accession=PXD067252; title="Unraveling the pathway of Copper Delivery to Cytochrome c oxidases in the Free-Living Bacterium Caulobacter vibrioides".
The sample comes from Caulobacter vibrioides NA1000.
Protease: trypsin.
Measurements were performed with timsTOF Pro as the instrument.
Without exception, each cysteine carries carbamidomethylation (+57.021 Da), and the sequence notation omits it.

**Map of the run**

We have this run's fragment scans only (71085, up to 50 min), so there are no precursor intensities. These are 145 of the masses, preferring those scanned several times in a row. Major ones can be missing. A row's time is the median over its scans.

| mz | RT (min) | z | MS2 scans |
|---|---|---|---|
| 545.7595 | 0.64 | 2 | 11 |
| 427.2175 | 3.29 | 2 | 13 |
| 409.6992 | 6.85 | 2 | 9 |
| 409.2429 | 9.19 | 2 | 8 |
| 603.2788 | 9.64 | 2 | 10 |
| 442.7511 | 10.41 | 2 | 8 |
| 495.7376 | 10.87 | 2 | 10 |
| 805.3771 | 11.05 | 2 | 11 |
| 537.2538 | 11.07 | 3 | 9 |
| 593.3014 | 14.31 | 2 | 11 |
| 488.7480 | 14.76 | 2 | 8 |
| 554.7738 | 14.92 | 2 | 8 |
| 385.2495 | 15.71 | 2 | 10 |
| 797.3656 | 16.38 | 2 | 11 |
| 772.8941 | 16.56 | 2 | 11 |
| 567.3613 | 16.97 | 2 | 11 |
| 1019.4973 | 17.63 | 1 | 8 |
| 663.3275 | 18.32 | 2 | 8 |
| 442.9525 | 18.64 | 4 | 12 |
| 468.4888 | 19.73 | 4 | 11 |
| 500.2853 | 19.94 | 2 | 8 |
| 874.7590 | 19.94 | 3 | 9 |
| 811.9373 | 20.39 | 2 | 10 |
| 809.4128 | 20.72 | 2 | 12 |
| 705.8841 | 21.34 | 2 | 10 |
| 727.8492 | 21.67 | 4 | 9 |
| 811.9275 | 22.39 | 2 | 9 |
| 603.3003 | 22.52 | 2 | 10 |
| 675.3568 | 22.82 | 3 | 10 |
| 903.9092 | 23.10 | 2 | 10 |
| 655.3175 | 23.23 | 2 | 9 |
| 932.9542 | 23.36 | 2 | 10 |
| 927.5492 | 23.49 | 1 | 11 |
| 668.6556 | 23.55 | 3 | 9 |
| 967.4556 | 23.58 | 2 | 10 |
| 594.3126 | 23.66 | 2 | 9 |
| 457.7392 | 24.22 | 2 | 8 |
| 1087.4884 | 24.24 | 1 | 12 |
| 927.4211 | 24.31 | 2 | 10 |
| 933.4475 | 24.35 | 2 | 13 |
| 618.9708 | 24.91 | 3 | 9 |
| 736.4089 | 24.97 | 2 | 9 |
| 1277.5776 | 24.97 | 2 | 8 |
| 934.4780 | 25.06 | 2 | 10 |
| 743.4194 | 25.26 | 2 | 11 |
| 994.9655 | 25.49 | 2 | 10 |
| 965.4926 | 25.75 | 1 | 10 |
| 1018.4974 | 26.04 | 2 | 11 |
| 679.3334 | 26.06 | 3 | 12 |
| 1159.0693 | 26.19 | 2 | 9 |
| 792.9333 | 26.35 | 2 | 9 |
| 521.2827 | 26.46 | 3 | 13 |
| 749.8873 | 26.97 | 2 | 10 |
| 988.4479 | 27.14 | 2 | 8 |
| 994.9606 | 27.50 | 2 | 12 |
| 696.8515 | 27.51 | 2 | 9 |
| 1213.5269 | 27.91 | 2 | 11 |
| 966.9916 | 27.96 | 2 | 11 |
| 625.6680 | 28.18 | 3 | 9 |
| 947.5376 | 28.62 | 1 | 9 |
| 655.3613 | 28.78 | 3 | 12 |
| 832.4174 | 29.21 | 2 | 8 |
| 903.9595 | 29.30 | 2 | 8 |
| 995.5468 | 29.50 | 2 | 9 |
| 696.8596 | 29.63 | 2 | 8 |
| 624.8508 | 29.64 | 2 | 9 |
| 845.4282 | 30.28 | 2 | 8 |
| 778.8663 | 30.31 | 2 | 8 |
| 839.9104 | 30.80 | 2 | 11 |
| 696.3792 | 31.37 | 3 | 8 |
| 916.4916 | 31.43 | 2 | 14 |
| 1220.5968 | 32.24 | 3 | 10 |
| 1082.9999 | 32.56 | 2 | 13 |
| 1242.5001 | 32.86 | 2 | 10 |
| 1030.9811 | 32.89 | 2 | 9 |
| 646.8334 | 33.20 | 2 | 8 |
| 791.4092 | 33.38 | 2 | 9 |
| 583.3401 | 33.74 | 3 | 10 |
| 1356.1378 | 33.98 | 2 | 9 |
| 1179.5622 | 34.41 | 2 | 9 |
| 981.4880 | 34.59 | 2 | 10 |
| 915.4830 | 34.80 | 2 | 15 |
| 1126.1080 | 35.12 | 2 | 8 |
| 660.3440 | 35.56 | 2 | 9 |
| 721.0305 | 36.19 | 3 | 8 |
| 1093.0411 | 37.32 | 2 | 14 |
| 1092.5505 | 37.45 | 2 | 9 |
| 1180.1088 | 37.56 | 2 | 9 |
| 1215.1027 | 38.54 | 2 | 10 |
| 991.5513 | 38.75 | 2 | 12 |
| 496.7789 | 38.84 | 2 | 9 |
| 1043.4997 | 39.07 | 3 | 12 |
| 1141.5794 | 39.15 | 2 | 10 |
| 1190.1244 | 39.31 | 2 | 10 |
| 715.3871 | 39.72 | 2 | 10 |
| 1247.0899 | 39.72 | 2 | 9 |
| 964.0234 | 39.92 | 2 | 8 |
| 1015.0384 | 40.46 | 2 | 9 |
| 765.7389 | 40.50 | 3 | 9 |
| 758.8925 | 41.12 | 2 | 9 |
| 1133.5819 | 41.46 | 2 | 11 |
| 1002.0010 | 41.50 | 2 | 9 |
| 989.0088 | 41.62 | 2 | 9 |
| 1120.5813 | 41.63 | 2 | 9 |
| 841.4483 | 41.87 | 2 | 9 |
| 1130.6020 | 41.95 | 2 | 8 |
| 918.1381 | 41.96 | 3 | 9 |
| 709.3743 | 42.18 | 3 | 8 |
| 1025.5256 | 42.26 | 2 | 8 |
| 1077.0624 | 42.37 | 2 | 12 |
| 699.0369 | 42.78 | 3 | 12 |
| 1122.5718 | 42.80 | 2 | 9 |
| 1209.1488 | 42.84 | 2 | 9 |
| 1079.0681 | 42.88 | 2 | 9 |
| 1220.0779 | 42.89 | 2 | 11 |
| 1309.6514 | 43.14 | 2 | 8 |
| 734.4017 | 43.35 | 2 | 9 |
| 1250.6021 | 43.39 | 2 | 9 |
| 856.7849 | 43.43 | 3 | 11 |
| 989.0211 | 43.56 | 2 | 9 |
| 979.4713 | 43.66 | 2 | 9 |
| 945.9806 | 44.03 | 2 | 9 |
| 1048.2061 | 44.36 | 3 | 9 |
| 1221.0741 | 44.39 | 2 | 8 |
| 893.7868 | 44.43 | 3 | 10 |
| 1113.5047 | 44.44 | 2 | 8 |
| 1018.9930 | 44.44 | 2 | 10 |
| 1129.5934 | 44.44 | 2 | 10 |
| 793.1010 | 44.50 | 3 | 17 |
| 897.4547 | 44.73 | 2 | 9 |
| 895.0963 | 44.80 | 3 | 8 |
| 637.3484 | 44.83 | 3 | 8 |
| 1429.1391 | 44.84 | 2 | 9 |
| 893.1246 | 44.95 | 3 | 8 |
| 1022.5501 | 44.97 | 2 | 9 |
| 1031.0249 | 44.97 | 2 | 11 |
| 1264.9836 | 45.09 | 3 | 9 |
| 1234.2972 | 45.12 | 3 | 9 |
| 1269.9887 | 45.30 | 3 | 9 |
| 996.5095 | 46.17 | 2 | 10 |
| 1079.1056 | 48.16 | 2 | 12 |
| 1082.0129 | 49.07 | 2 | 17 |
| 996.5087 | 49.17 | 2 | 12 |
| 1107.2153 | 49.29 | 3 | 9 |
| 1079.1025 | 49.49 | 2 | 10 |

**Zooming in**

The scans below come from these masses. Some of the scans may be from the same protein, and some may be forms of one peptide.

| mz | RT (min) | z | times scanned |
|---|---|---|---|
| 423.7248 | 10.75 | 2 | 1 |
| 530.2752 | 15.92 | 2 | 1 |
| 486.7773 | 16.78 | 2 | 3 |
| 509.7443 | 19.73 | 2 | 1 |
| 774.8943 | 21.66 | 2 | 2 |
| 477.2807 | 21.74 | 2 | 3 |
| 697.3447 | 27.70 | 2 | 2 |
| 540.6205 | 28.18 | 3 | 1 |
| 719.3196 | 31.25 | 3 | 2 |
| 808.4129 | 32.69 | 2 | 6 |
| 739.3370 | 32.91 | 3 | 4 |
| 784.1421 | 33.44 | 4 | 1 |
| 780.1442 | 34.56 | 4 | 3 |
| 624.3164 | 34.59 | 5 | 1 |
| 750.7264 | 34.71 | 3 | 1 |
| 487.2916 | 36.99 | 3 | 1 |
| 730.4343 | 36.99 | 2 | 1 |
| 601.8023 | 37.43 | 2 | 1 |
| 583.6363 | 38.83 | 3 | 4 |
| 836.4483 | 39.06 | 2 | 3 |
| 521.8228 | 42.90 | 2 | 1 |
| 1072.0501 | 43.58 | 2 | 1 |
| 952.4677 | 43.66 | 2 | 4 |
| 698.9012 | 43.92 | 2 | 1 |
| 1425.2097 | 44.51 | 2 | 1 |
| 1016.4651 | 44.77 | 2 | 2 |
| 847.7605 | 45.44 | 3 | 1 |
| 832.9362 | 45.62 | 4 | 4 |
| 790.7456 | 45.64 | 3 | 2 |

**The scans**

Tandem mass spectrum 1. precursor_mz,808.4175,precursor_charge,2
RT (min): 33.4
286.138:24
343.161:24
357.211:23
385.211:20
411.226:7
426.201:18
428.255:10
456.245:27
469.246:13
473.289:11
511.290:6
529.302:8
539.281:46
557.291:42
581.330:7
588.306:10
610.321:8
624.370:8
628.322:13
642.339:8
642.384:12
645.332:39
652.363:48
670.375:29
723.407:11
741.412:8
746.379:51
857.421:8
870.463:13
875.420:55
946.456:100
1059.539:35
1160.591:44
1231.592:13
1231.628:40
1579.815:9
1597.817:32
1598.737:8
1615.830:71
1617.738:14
Peptide: IDGVATIAETGDQVAR
Confidence: 0.99
Other contenders: nothing close
Ions assigned: 286.14 [b3] | 343.16 [internal-DQV] | 357.21 [a4] | 385.21 [b4] | 456.25 [b5] | 473.29 [y4] | 539.28 [b6-H2O] | 557.29 [b6] | 588.31 [y5] | 642.38 [a7] | 645.33 [y6] | 652.36 [b7-H2O] | 670.38 [b7] | 723.41 [b8-H2O] | 741.41 [b8] | 746.38 [y7] | 857.42 [y8-H2O] | 870.46 [b9] | 875.42 [y8] | 946.46 [y9] | 1059.54 [y10] | 1160.59 [y11] | 1231.63 [y12] | 1615.83 [precursor]

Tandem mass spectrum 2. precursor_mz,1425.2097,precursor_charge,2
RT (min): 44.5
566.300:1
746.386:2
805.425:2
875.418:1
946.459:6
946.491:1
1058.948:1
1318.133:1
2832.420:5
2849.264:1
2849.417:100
Relative to scan 1, the neutral mass is about 1233.58 Da heavier. Shared peaks include that scan's y7, y8 and y9.
Peptide: LTVLFDDNNTTIDGVATIAETGDQVAR
Confidence: 0.60
Other contenders: nothing close
Ions assigned: 746.39 [y7] | 875.42 [y8] | 946.46 [y9] | 1318.13 [y25^2] | 2849.42 [precursor]

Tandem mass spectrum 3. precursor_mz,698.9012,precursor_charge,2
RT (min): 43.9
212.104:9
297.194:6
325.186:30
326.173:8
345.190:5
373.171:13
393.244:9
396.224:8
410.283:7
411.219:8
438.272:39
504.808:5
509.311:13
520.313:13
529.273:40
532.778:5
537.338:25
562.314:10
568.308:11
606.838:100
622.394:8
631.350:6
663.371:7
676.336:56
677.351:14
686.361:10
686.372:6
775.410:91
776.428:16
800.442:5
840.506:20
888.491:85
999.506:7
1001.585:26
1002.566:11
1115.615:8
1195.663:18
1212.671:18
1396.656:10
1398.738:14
Peptide: AIPNLLVFRPADA
Confidence: 0.99
Other contenders: nothing close
Ions assigned: 212.10 [internal-PN] | 325.19 [internal-IPN] | 373.17 [y4] | 396.22 [b4] | 438.27 [internal-IPNL] | 509.31 [b5] | 529.27 [y5] | 537.34 [internal-PNLLV] | 606.84 [y11^2] | 622.39 [b6] | 663.37 [y12^2] | 676.34 [y6] | 775.41 [y7] | 888.49 [y8] | 1001.59 [y9] | 1115.62 [y10] | 1195.66 [y11-NH3] | 1212.67 [y11]

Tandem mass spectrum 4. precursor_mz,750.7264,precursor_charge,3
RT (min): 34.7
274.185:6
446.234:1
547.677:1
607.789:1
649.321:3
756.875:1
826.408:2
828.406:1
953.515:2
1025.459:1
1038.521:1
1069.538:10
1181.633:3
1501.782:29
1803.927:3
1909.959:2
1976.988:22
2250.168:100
Peptide: LRAPAMVVDLDSRPAPDGDVR
Confidence: 0.90
Other contenders: nothing close
Ions assigned: 274.19 [y2] | 446.23 [y4] | 649.32 [y12^2] | 826.41 [y8] | 953.52 [b9] | 1038.52 [b20^2] | 1069.54 [y10] | 1181.63 [b11] | 1909.96 [y18] | 1976.99 [b19] | 2250.17 [precursor]

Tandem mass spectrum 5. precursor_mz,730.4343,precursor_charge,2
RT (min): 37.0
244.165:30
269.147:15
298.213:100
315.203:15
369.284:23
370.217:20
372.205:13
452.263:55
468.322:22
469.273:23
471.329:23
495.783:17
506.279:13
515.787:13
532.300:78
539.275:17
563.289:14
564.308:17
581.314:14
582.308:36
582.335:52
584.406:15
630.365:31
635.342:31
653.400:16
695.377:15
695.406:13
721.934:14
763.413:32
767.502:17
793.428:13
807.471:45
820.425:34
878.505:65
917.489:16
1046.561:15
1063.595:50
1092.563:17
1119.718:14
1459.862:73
Peptide: LALVGQALIEHAPK
Confidence: 0.99
Other contenders: nothing close
Ions assigned: 244.17 [y2] | 298.21 [b3] | 315.20 [y3] | 452.26 [y4] | 532.30 [y10^2] | 563.29 [y5-H2O] | 581.31 [y5] | 653.40 [b7] | 721.93 [precursor-NH3^2] | 807.47 [y7] | 878.51 [y8] | 1046.56 [y10-NH3] | 1063.60 [y10] | 1459.86 [precursor]

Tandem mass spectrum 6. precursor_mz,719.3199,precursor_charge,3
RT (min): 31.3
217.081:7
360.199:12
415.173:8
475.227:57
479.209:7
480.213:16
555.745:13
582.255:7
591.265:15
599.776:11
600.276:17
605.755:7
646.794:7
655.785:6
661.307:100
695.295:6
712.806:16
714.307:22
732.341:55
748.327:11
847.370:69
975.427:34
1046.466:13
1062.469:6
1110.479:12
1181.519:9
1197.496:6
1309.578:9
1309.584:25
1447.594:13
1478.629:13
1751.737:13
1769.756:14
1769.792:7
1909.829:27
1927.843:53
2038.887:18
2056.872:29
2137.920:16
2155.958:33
Peptide: VEGTPHSWTDAQDAWDQGR
Confidence: 0.99
Other contenders: nothing close
Ions assigned: 217.08 [internal-TD] | 360.20 [y3] | 475.23 [y4] | 479.21 [y8-H2O^2] | 555.75 [b10^2] | 582.26 [b11-H2O^2] | 591.27 [b11^2] | 661.31 [y5] | 712.81 [b13^2] | 732.34 [y6] | 748.33 [b14^2] | 847.37 [y7] | 975.43 [y8] | 1046.47 [y9] | 1110.48 [b10] | 1181.52 [b11] | 1309.58 [b12] | 1478.63 [b14-NH3] | 1751.74 [y15-H2O] | 1769.76 [y15] | 1909.83 [y17-H2O] | 1927.84 [y17] | 2038.89 [y18-H2O] | 2056.87 [y18]

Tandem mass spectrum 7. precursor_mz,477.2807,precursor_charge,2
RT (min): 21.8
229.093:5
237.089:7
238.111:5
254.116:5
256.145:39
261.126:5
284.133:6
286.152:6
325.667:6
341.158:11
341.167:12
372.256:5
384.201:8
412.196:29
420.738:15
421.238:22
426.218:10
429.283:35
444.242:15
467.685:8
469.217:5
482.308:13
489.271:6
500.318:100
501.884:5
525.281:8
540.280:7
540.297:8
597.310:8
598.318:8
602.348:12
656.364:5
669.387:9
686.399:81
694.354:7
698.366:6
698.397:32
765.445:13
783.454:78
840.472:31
Peptide: LGPWAGKPK
Confidence: 0.99
Other contenders: nothing close
Ions assigned: 341.16 [internal-GPW] | 372.26 [y3] | 412.20 [internal-GPWA] | 420.74 [y8^2] | 429.28 [y4] | 500.32 [y5] | 525.28 [b5] | 686.40 [y6] | 783.45 [y7] | 840.47 [y8]

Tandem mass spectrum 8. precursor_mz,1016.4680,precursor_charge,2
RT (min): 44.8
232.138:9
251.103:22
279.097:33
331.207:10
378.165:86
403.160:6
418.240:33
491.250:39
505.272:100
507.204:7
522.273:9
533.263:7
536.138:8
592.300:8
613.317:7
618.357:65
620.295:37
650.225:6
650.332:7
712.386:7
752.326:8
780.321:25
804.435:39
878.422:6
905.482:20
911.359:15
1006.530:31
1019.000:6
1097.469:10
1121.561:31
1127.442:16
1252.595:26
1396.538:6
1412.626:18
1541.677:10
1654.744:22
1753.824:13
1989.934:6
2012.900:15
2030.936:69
Peptide: DYVLECMDTTWISSVGR
Confidence: 0.90
Other contenders: nothing close
Ions assigned: 232.14 [y2] | 251.10 [a2] | 279.10 [b2] | 331.21 [y3] | 378.17 [b3] | 418.24 [y4] | 491.25 [b4] | 505.27 [y5] | 592.30 [a5] | 618.36 [y6] | 620.30 [b5] | 752.33 [a6] | 780.32 [b6] | 804.44 [y7] | 905.48 [y8] | 911.36 [b7] | 1006.53 [y9] | 1121.56 [y10] | 1127.44 [b9] | 1252.60 [y11] | 1412.63 [y12] | 1541.68 [y13] | 1654.74 [y14] | 1753.82 [y15]

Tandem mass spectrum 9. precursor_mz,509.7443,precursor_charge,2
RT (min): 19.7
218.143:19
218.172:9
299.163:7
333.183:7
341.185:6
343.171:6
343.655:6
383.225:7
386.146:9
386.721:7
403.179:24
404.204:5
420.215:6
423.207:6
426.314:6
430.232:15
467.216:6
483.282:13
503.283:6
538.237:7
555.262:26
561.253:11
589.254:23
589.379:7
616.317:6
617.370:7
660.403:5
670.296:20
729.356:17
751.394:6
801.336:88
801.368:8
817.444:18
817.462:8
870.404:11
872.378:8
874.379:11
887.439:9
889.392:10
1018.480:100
Peptide: MDRWPDAK
Confidence: 0.99
Other contenders: nothing close
Ions assigned: 333.18 [y3] | 343.66 [b5^2] | 386.15 [b3-NH3] | 403.18 [b3] | 430.23 [y4] | 589.25 [b4] | 616.32 [y5] | 801.34 [b6] | 870.40 [y7-NH3] | 872.38 [b7] | 887.44 [y7] | 1018.48 [precursor]

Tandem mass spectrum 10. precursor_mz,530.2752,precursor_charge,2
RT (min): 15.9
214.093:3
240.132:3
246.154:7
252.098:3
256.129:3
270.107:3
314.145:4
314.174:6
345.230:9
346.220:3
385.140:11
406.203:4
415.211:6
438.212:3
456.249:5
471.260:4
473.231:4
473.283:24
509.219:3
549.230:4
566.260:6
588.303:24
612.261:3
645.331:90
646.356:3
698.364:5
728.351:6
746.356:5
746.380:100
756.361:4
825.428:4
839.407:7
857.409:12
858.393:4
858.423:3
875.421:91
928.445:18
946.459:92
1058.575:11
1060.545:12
Compared with scan 1, this peptide measures about 556.28 Da lighter. Recurring here: that scan's y4, y5, y6, y7, y8 and y9. Shifted by that mass: scan 1's b9 to 314.17 (b3 here).
Peptide: IAETGDQVAR
Confidence: 0.99
Other contenders: nothing close
Ions assigned: 246.15 [y2] | 314.17 [b3] | 345.23 [y3] | 415.21 [b4] | 438.21 [y8^2] | 456.25 [y4-NH3] | 473.28 [y4] | 588.30 [y5] | 645.33 [y6] | 746.38 [y7] | 857.41 [y8-H2O] | 858.39 [y8-NH3] | 875.42 [y8] | 928.45 [y9-H2O] | 946.46 [y9]

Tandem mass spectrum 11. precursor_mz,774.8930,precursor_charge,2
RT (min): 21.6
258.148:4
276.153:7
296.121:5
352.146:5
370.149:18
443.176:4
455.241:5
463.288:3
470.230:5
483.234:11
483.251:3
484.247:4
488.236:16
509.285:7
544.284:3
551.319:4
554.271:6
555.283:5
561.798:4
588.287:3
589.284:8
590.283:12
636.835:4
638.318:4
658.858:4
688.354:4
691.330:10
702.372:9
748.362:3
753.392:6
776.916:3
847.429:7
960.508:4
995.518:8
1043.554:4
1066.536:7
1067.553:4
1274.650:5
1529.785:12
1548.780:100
Peptide: MTHIAHGVITPDEK
Confidence: 0.99
Other contenders: nothing close
Ions assigned: 258.15 [y2-H2O] | 276.15 [y2] | 352.15 [b3-H2O] | 370.15 [b3] | 443.18 [internal-TPDE] | 455.24 [a4] | 470.23 [y4-H2O] | 483.23 [b4] | 488.24 [y4] | 554.27 [b5] | 589.28 [y5] | 658.86 [y12^2] | 691.33 [b6] | 702.37 [y6] | 748.36 [b7] | 847.43 [b8] | 960.51 [b9] | 995.52 [y9] | 1043.55 [b10-H2O] | 1066.54 [y10] | 1548.78 [precursor]

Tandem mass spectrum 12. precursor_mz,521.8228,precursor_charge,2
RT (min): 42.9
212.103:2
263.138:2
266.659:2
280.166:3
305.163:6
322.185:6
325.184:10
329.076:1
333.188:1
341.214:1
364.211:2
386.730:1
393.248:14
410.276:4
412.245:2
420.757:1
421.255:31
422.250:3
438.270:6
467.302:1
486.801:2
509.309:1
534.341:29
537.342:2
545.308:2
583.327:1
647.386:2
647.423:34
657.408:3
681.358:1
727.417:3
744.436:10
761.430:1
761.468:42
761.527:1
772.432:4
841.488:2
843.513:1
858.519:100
Relative to scan 3, this peptide measures about 354.16 Da lighter. Shared peaks include scan 3's b5. Moved by the same mass: that scan's y6 to 322.19 (y2 here), y7 to 421.26 (y3 here), y8 to 534.34 (y4 here), y9 to 647.42 (y5 here), y10 to 761.47 (y6 here).
Peptide: AIPNLLVFR
Confidence: 0.99
Other contenders: nothing close
Ions assigned: 212.10 [internal-PN] | 305.16 [y2-NH3] | 322.19 [y2] | 325.18 [internal-IPN] | 421.26 [y3] | 438.27 [internal-IPNL] | 509.31 [b5] | 534.34 [y4] | 537.34 [internal-PNLLV] | 647.42 [y5] | 744.44 [y6-NH3] | 761.47 [y6] | 841.49 [y7-NH3] | 858.52 [y7]

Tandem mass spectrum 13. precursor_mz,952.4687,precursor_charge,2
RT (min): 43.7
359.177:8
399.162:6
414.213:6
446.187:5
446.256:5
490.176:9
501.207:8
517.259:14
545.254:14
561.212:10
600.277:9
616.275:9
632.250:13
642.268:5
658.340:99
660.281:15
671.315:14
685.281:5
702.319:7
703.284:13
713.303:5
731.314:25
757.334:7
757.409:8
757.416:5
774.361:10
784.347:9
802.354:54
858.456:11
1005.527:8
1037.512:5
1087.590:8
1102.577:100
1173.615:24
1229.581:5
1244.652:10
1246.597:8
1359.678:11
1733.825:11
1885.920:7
Peptide: VAMGWDAAPFTVPDDIAK
Confidence: 0.99
Other contenders: nothing close
Ions assigned: 359.18 [b4] | 446.19 [internal-AMGW] | 446.26 [y4] | 490.18 [internal-MGWD] | 517.26 [a5] | 545.25 [b5] | 642.27 [b6-H2O] | 658.34 [y6] | 660.28 [b6] | 713.30 [b7-H2O] | 731.31 [b7] | 757.41 [y7] | 774.36 [a8] | 784.35 [b8-H2O] | 802.35 [b8] | 858.46 [y8] | 1005.53 [y9] | 1102.58 [y10] | 1173.62 [y11] | 1244.65 [y12] | 1246.60 [b12] | 1359.68 [y13] | 1733.83 [y16]

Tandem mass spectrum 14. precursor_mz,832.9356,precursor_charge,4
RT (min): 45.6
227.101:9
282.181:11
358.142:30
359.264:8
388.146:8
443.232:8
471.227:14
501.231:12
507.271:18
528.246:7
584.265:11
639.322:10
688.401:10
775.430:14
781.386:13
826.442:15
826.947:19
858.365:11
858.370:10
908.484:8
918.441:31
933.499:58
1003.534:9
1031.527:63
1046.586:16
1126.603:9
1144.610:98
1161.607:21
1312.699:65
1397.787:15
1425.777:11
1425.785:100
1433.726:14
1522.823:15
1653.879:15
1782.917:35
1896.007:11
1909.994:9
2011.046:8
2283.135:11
Peptide: VHSGSALEHLIPAIPEMIGGSADLTGSNNTLVK
Confidence: 0.99
Other contenders: nothing close
Ions assigned: 227.10 [internal-PE] | 282.18 [internal-IPA] | 358.14 [internal-PEM] | 359.26 [y3] | 471.23 [internal-IPEM] | 528.25 [internal-PEMIG] | 688.40 [y6] | 775.43 [y7] | 781.39 [b8] | 826.44 [b16^2] | 826.95 [b16^2 iso1] | 918.44 [b9] | 933.50 [y9] | 1003.53 [a10] | 1031.53 [b10] | 1046.59 [y10] | 1126.60 [b11-H2O] | 1144.61 [b11] | 1161.61 [y11] | 1312.70 [b13] | 1397.79 [a14] | 1425.79 [b14] | 1433.73 [y15] | 1522.82 [b15] | 1782.92 [b17] | 1896.01 [b18] | 2283.14 [b23]

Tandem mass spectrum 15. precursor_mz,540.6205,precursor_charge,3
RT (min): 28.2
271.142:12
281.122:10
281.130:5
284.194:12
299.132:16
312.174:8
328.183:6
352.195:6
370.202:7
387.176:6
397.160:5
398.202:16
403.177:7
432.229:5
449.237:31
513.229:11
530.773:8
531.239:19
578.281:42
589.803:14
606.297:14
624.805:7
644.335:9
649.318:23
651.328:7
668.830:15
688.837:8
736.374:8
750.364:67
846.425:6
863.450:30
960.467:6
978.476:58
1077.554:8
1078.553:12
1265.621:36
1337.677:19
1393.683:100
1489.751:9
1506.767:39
Peptide: LLGASTVDLTAEHHR
Confidence: 0.99
Other contenders: nothing close
Ions assigned: 281.13 [y4-NH3^2] | 284.19 [b3] | 312.17 [y2] | 432.23 [y7^2] | 449.24 [y3] | 578.28 [y4] | 589.80 [y10^2] | 624.81 [y11-NH3^2] | 649.32 [y5] | 668.83 [y12^2] | 688.84 [y13-NH3^2] | 750.36 [y6] | 846.43 [y7-NH3] | 863.45 [y7] | 960.47 [y8-H2O] | 978.48 [y8] | 1077.55 [y9] | 1265.62 [y11] | 1393.68 [y13] | 1489.75 [y14-NH3] | 1506.77 [y14]

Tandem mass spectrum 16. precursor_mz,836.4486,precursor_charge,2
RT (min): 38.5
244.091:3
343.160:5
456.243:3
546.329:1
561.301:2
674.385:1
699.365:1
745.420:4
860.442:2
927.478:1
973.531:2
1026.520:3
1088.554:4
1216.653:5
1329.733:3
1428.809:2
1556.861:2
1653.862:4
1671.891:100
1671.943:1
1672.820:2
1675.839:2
Peptide: DQVIKDLDALGIESR
Confidence: 0.99
Other contenders: nothing close
Ions assigned: 244.09 [b2] | 343.16 [b3] | 456.24 [b4] | 561.30 [y5] | 674.39 [y6] | 699.37 [b6] | 745.42 [y7] | 860.44 [y8] | 927.48 [b8] | 973.53 [y9] | 1088.55 [y10] | 1216.65 [y11] | 1329.73 [y12] | 1428.81 [y13] | 1556.86 [y14] | 1671.89 [precursor]

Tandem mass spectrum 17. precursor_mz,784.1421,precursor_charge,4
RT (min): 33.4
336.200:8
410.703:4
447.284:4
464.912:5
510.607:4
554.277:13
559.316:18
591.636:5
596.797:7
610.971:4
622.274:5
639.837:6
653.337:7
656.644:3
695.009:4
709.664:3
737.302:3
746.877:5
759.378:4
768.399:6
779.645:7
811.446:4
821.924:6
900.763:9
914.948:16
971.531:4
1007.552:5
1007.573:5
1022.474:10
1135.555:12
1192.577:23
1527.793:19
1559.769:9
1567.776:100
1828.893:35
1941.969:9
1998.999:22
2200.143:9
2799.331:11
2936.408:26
Peptide: VVHVM(ox)THDSIGLGEDGPTHQPVEHVASLR
Confidence: 0.90
Other contenders: nothing close
Ions assigned: 336.20 [b3] | 410.70 [b7^2] | 559.32 [y10-H2O^2] | 596.80 [b11^2] | 653.34 [b12^2] | 709.66 [b20^3] | 759.38 [y28^4] | 779.65 [precursor-H2O^4] | 811.45 [y7] | 821.92 [y15^2] | 914.95 [y17^2] | 1007.57 [y9] | 1022.47 [b9] | 1135.56 [b10] | 1192.58 [b11] | 1527.79 [y14] | 1828.89 [y17] | 1941.97 [y18] | 1999.00 [y19]

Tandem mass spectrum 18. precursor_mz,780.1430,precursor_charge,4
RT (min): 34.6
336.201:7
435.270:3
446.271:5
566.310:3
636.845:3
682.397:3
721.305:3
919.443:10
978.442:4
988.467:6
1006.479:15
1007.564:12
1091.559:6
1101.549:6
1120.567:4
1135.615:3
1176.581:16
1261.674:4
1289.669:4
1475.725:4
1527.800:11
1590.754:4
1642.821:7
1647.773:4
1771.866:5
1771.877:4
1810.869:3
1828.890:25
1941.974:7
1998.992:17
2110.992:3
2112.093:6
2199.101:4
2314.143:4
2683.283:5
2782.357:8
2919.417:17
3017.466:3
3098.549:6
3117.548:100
Compared with scan 17, this peptide measures about 16.00 Da lighter. Shared peaks include that scan's b3, y9, y14, y17, y18 and y19. Shifted by that mass: scan 17's b9 to 1006.48, b11 to 1176.58.
Peptide: VVHVMTHDSIGLGEDGPTHQPVEHVASLR
Confidence: 0.99
Other contenders: nothing close
Ions assigned: 336.20 [b3] | 435.27 [b4] | 446.27 [y4] | 566.31 [b5] | 636.85 [y11^2] | 682.40 [y6] | 919.44 [b8] | 988.47 [b9-H2O] | 1006.48 [b9] | 1007.56 [y9] | 1101.55 [b10-H2O] | 1135.62 [y10] | 1176.58 [b11] | 1261.67 [a12] | 1289.67 [b12] | 1475.73 [b14] | 1527.80 [y14] | 1590.75 [b15] | 1642.82 [y15] | 1647.77 [b16] | 1771.88 [y16] | 1810.87 [y17-H2O] | 1828.89 [y17] | 1941.97 [y18] | 1998.99 [y19] | 2110.99 [b20] | 2112.09 [y20] | 2199.10 [y21] | 2314.14 [y22] | 2683.28 [y25] | 2782.36 [y26] | 2919.42 [y27] | 3117.55 [precursor]

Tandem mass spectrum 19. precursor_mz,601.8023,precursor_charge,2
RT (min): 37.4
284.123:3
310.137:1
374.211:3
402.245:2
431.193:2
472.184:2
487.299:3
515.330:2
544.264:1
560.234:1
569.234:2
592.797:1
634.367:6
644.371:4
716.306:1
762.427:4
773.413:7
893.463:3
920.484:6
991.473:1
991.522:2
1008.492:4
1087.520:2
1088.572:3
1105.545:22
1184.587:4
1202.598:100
Peptide: PPDMQFIGAAR
Confidence: 0.99
Other contenders: nothing close
Ions assigned: 310.14 [b3] | 374.21 [y4] | 472.18 [internal-PDMQ] | 487.30 [y5] | 544.26 [y10-H2O^2] | 569.23 [b5] | 592.80 [precursor-H2O^2] | 634.37 [y6] | 716.31 [b6] | 762.43 [y7] | 893.46 [y8] | 991.47 [y9-NH3] | 1008.49 [y9] | 1087.52 [y10-H2O] | 1105.55 [y10] | 1202.60 [precursor]

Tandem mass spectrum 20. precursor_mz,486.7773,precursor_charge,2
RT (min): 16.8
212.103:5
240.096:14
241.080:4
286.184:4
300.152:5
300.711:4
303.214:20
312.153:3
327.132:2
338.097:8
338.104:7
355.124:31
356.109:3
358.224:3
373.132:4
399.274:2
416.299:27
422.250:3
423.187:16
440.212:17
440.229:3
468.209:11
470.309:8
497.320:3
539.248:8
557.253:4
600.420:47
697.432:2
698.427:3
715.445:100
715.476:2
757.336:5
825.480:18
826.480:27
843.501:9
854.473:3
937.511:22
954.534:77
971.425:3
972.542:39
Peptide: EQDIAIKR
Confidence: 0.99
Other contenders: nothing close
Ions assigned: 240.10 [b2-H2O] | 241.08 [b2-NH3] | 286.18 [y2-NH3] | 300.15 [internal-DIA] | 300.71 [y5^2] | 303.21 [y2] | 355.12 [b3-H2O] | 356.11 [b3-NH3] | 358.22 [y6^2] | 373.13 [b3] | 399.27 [y3-NH3] | 416.30 [y3] | 422.25 [y7^2] | 468.21 [b4-H2O] | 470.31 [y4-NH3] | 539.25 [b5-H2O] | 557.25 [b5] | 600.42 [y5] | 697.43 [y6-H2O] | 698.43 [y6-NH3] | 715.45 [y6] | 825.48 [y7-H2O] | 826.48 [y7-NH3] | 843.50 [y7] | 972.54 [precursor]

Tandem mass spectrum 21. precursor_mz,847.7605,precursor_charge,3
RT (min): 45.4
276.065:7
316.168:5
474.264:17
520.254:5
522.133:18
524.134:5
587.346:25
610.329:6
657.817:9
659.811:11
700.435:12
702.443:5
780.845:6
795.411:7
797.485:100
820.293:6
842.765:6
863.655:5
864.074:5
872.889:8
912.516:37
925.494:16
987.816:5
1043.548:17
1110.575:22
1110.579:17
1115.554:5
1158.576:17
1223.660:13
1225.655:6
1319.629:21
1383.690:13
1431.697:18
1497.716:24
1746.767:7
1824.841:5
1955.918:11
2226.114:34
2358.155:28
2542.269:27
Peptide: AIMPVHLYGQICDMDPILEVAR
Confidence: 0.99
Other contenders: nothing close
Ions assigned: 276.07 [internal-CD] | 316.17 [b3] | 474.26 [y4] | 522.13 [internal-CDMD] | 587.35 [y5] | 659.81 [y11^2] | 700.44 [y6] | 797.49 [y7] | 872.89 [b15^2] | 912.52 [y8] | 925.49 [b8] | 1043.55 [y9] | 1110.58 [b10] | 1158.58 [y10] | 1223.66 [b11] | 1383.69 [b12] | 1431.70 [y12] | 2226.11 [y19]

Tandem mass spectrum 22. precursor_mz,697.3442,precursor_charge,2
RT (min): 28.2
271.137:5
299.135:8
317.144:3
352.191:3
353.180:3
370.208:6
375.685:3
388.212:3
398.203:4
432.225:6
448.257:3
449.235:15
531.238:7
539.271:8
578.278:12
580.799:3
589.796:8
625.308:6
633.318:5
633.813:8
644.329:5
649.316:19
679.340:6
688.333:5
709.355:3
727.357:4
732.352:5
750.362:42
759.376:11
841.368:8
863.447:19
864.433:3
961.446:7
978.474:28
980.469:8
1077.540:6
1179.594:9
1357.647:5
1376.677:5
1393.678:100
Relative to scan 15, the neutral mass is about 226.17 Da lighter. Recurring here: scan 15's y4, y5, y6, y7, y7^2, y8, y9 and y10^2.
Peptide: GASTVDLTAEHHR
Confidence: 0.99
Other contenders: nothing close
Ions assigned: 299.14 [b4-H2O] | 317.14 [b4] | 375.69 [y6^2] | 398.20 [b5-H2O] | 432.23 [y7^2] | 449.24 [y3] | 531.24 [b6] | 539.27 [y9^2] | 578.28 [y4] | 580.80 [y10-H2O^2] | 589.80 [y10^2] | 633.32 [y11^2] | 644.33 [b7] | 649.32 [y5] | 688.33 [precursor-H2O^2] | 727.36 [b8-H2O] | 732.35 [y6-H2O] | 750.36 [y6] | 863.45 [y7] | 961.45 [y8-NH3] | 978.47 [y8] | 1077.54 [y9] | 1393.68 [precursor]

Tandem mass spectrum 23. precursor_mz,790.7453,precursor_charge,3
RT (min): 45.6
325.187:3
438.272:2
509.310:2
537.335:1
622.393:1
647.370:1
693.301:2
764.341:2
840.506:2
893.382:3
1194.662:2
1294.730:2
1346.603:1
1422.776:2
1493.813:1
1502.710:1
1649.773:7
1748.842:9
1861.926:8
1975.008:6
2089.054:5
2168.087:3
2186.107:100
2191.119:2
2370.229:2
Against scan 3, this peptide measures about 973.43 Da heavier. The peaks in common include scan 3's b5 and b6. Moved by the same mass: that scan's y4 to 1346.60 (y12 here), y5 to 1502.71 (y13 here), y6 to 1649.77 (y14 here), y7 to 1748.84 (y15 here), y8 to 1861.93 (y16 here).
Peptide: AIPNLLVFRPADAVEAAECWK
Confidence: 0.99
Other contenders: nothing close
Ions assigned: 325.19 [internal-IPN] | 438.27 [internal-IPNL] | 509.31 [b5] | 537.34 [internal-PNLLV] | 622.39 [b6] | 693.30 [y5] | 764.34 [y6] | 893.38 [y7] | 1346.60 [y12] | 1502.71 [y13] | 1649.77 [y14] | 1748.84 [y15] | 1861.93 [y16] | 1975.01 [y17] | 2089.05 [y18] | 2168.09 [y19-H2O] | 2186.11 [y19] | 2370.23 [precursor]

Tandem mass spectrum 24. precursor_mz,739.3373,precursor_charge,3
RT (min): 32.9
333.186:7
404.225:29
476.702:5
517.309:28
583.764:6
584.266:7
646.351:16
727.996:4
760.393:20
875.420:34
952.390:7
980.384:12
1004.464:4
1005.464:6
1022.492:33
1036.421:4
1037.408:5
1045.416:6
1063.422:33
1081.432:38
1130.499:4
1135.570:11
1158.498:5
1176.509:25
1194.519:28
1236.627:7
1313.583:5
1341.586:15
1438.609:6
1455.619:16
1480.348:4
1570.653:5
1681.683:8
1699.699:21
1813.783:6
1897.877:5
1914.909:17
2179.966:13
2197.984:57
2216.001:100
Peptide: EGDPHSHGYTLFDNEIAASR
Confidence: 0.99
Other contenders: nothing close
Ions assigned: 333.19 [y3] | 404.23 [y4] | 517.31 [y5] | 646.35 [y6] | 760.39 [y7] | 875.42 [y8] | 952.39 [a9] | 980.38 [b9] | 1005.46 [y9-NH3] | 1022.49 [y9] | 1063.42 [b10-H2O] | 1081.43 [b10] | 1135.57 [y10] | 1176.51 [b11-H2O] | 1194.52 [b11] | 1236.63 [y11] | 1313.58 [a12] | 1341.59 [b12] | 1438.61 [b13-H2O] | 1570.65 [b14] | 1681.68 [b15-H2O] | 1699.70 [b15] | 1897.88 [y17-NH3] | 1914.91 [y17] | 2216.00 [precursor]

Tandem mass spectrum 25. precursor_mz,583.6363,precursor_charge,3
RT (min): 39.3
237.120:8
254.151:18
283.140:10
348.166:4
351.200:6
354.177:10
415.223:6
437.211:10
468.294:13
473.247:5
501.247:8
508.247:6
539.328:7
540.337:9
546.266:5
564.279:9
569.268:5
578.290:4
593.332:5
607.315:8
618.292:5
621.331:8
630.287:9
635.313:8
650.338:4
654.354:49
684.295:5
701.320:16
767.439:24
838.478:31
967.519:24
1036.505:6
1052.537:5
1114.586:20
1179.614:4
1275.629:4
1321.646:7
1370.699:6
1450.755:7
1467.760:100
Peptide: GE(-h2o)LPANAFEALDAHIAK
Confidence: 0.85
Other contenders: nothing close
Ions assigned: 254.15 [a3] | 283.14 [internal-PAN] | 354.18 [internal-PANA] | 437.21 [internal-LDAH] | 468.29 [y4] | 501.25 [internal-PANAF] | 539.33 [y5] | 546.27 [b6-H2O] | 564.28 [b6] | 607.32 [a7] | 618.29 [b7-NH3] | 630.29 [internal-PANAFE] | 635.31 [b7] | 650.34 [y12^2] | 654.35 [y6] | 701.32 [b14-NH3^2] | 767.44 [y7] | 838.48 [y8] | 967.52 [y9] | 1114.59 [y10] | 1370.70 [y13] | 1467.76 [y14]

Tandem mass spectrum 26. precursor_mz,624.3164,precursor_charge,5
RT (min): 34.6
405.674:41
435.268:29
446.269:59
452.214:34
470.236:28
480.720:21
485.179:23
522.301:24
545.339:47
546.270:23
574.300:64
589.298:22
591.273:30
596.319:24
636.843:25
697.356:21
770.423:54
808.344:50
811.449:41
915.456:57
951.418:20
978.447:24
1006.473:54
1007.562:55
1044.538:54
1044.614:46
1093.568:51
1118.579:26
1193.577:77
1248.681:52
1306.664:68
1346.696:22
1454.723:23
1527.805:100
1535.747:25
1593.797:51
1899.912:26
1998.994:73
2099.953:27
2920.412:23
The same neutral mass as scan 18, at another charge and at about the same time. Shared peaks include scan 18's b4, b9, y4, y9, y11^2, y14 and y19.
Peptide: VVHVMTHDSIGLGEDGPTHQPVEHVASLR
Confidence: 0.90
Other contenders: nothing close
Ions assigned: 435.27 [b4] | 446.27 [y4] | 485.18 [internal-MTHD] | 545.34 [y5] | 636.84 [y11^2] | 811.45 [y7] | 1006.47 [b9] | 1007.56 [y9] | 1118.58 [y10-NH3] | 1346.70 [b13] | 1527.81 [y14] | 1998.99 [y19]

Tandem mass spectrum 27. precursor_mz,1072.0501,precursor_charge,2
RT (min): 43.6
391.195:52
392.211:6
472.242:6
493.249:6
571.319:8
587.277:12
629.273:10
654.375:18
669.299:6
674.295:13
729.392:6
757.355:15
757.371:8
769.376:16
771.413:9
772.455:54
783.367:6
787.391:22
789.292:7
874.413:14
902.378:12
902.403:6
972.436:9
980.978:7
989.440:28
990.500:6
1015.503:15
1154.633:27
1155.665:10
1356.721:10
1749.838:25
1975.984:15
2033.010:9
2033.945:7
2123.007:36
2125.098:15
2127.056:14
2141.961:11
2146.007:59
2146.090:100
Peptide: IETGADSISDPWVGGEAVLKV
Confidence: 0.90
Other contenders: nothing close
Ions assigned: 472.24 [b5] | 587.28 [b6] | 674.30 [b7] | 769.38 [b8-H2O] | 772.46 [y8] | 787.39 [b8] | 874.41 [b9] | 989.44 [b10] | 1015.50 [y20^2] | 1356.72 [y13]

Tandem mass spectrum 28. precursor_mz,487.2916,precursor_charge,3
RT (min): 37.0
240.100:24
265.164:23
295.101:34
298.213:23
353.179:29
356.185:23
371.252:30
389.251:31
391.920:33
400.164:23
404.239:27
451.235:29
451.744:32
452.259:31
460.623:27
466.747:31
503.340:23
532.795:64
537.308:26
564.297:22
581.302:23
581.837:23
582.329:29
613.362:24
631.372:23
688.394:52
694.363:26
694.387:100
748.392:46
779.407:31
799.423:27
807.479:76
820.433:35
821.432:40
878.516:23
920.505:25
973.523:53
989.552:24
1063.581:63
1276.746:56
The same neutral mass as scan 5, at another charge and at about the same time. The peaks in common include that scan's b3, y4, y5, y7, y8 and y10.
Peptide: LALVGQALIEHAPK
Confidence: 0.99
Other contenders: nothing close
Ions assigned: 298.21 [b3] | 404.24 [y7^2] | 452.26 [y4] | 581.30 [y5] | 581.84 [y11^2] | 694.39 [y6] | 807.48 [y7] | 878.52 [y8] | 989.55 [y9-NH3] | 1063.58 [y10]

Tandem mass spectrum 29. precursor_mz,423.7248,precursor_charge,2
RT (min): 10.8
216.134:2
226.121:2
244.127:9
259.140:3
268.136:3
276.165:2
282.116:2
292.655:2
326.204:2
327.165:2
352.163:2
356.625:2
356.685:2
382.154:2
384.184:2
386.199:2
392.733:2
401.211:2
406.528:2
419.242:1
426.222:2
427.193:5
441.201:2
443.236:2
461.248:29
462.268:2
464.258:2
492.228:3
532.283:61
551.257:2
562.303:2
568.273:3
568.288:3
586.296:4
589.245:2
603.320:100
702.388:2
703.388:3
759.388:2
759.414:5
Peptide: SGVAAGQTR
Confidence: 0.99
Other contenders: nothing close
Ions assigned: 216.13 [a3] | 226.12 [b3-H2O] | 244.13 [b3] | 259.14 [y2-NH3] | 276.17 [y2] | 386.20 [b5] | 443.24 [y4-H2O] | 461.25 [y4] | 532.28 [y5] | 586.30 [y6-NH3] | 603.32 [y6] | 702.39 [y7] | 759.41 [y8]

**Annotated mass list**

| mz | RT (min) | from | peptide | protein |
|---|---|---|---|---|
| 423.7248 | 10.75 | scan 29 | SGVAAGQTR | Type IV secretory pathway, VirB10 channel protein (A0A0H3C993) |
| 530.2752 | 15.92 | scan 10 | IAETGDQVAR | Transketolase (A0A0H3CFS6) |
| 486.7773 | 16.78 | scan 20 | EQDIAIKR | Conserved hypothetical secreted protein (A0A0H3CD68) |
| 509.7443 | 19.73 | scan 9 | MDRWPDAK | phospholipase C (A0A0H3CCF7) |
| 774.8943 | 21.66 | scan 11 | MTHIAHGVITPDEK | ruvC |
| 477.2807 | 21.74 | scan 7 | LGPWAGKPK | Conserved hypothetical secreted protein (A0A0H3CD68) |
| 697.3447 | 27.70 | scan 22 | GASTVDLTAEHHR | phospholipase C (A0A0H3CCF7) |
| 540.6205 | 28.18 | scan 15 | LLGASTVDLTAEHHR | phospholipase C (A0A0H3CCF7) |
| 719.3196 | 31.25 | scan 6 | VEGTPHSWTDAQDAWDQGR | phospholipase C (A0A0H3CCF7) |
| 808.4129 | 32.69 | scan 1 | IDGVATIAETGDQVAR | Transketolase (A0A0H3CFS6) |
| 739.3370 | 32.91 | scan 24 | EGDPHSHGYTLFDNEIAASR | Transketolase (A0A0H3CFS6) |
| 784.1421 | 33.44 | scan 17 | VVHVM(ox)THDSIGLGEDGPTHQPVEHVASLR | Transketolase (A0A0H3CFS6) |
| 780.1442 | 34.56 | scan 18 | VVHVMTHDSIGLGEDGPTHQPVEHVASLR | Transketolase (A0A0H3CFS6) |
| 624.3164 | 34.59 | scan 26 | VVHVMTHDSIGLGEDGPTHQPVEHVASLR | Transketolase (A0A0H3CFS6) |
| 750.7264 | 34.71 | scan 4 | LRAPAMVVDLDSRPAPDGDVR | Type IV secretory pathway, VirB10 channel protein (A0A0H3C993) |
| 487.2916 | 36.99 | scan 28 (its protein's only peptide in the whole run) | LALVGQALIEHAPK | Poly-gamma-glutamate capsule biosynthesis protein (A0A0H3C8K9) (rests on one peptide) |
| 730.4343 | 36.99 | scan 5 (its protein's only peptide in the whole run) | LALVGQALIEHAPK | Poly-gamma-glutamate capsule biosynthesis protein (A0A0H3C8K9) (rests on one peptide) |
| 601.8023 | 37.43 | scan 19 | PPDMQFIGAAR | Conserved hypothetical secreted protein (A0A0H3CD68) |
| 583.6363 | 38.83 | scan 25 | GE(-h2o)LPANAFEALDAHIAK | Transketolase (A0A0H3CFS6) |
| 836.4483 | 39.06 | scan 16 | DQVIKDLDALGIESR | per |
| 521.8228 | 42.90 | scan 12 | AIPNLLVFR | Transketolase (A0A0H3CFS6) |
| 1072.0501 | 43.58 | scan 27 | IETGADSISDPWVGGEAVLKV | phospholipase C (A0A0H3CCF7) |
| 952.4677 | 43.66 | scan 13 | VAMGWDAAPFTVPDDIAK | Transketolase (A0A0H3CFS6) |
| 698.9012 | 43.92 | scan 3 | AIPNLLVFRPADA | Transketolase (A0A0H3CFS6) |
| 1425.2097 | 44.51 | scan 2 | LTVLFDDNNTTIDGVATIAETGDQVAR (uncertain) | Transketolase (A0A0H3CFS6), if the peptide is right |
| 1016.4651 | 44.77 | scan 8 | DYVLECMDTTWISSVGR | per |
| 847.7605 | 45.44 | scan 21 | AIMPVHLYGQICDMDPILEVAR | per |
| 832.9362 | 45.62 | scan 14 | VHSGSALEHLIPAIPEMIGGSADLTGSNNTLVK | Transketolase (A0A0H3CFS6) |
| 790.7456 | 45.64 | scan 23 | AIPNLLVFRPADAVEAAECWK | Transketolase (A0A0H3CFS6) |

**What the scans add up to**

- Scans 1, 3, 10, 12, 13, 14, 17, 18, 23, 24, 25 and 26: 10 peptides of Transketolase (CCNA_03735, A0A0H3CFS6). These scans cover residues 188-203, 252-289, 324-340, 352-384 and 449-498 of its 653 residues. Scan 2 may belong here too.
- Scans 4 and 29: 2 peptides of Type IV secretory pathway, VirB10 channel protein (CCNA_02504, A0A0H3C993). These scans cover residues 125-145 and 252-260 of its 383 residues.
- Scans 6, 9, 15, 22 and 27: 5 peptides of phospholipase C (CCNA_03126, A0A0H3CCF7). These scans cover residues 112-138, 363-377 and 666-686 of its 686 residues.
- Scans 7, 19 and 20: 3 peptides of Conserved hypothetical secreted protein (CCNA_03780, A0A0H3CD68). These scans cover residues 137-147, 171-178 and 198-206 of its 244 residues.
- Scans 8, 16 and 21: 3 peptides of GDP-perosamine synthase (per, Q9A9H3). These scans cover residues 20-36, 127-148 and 301-315 of its 371 residues.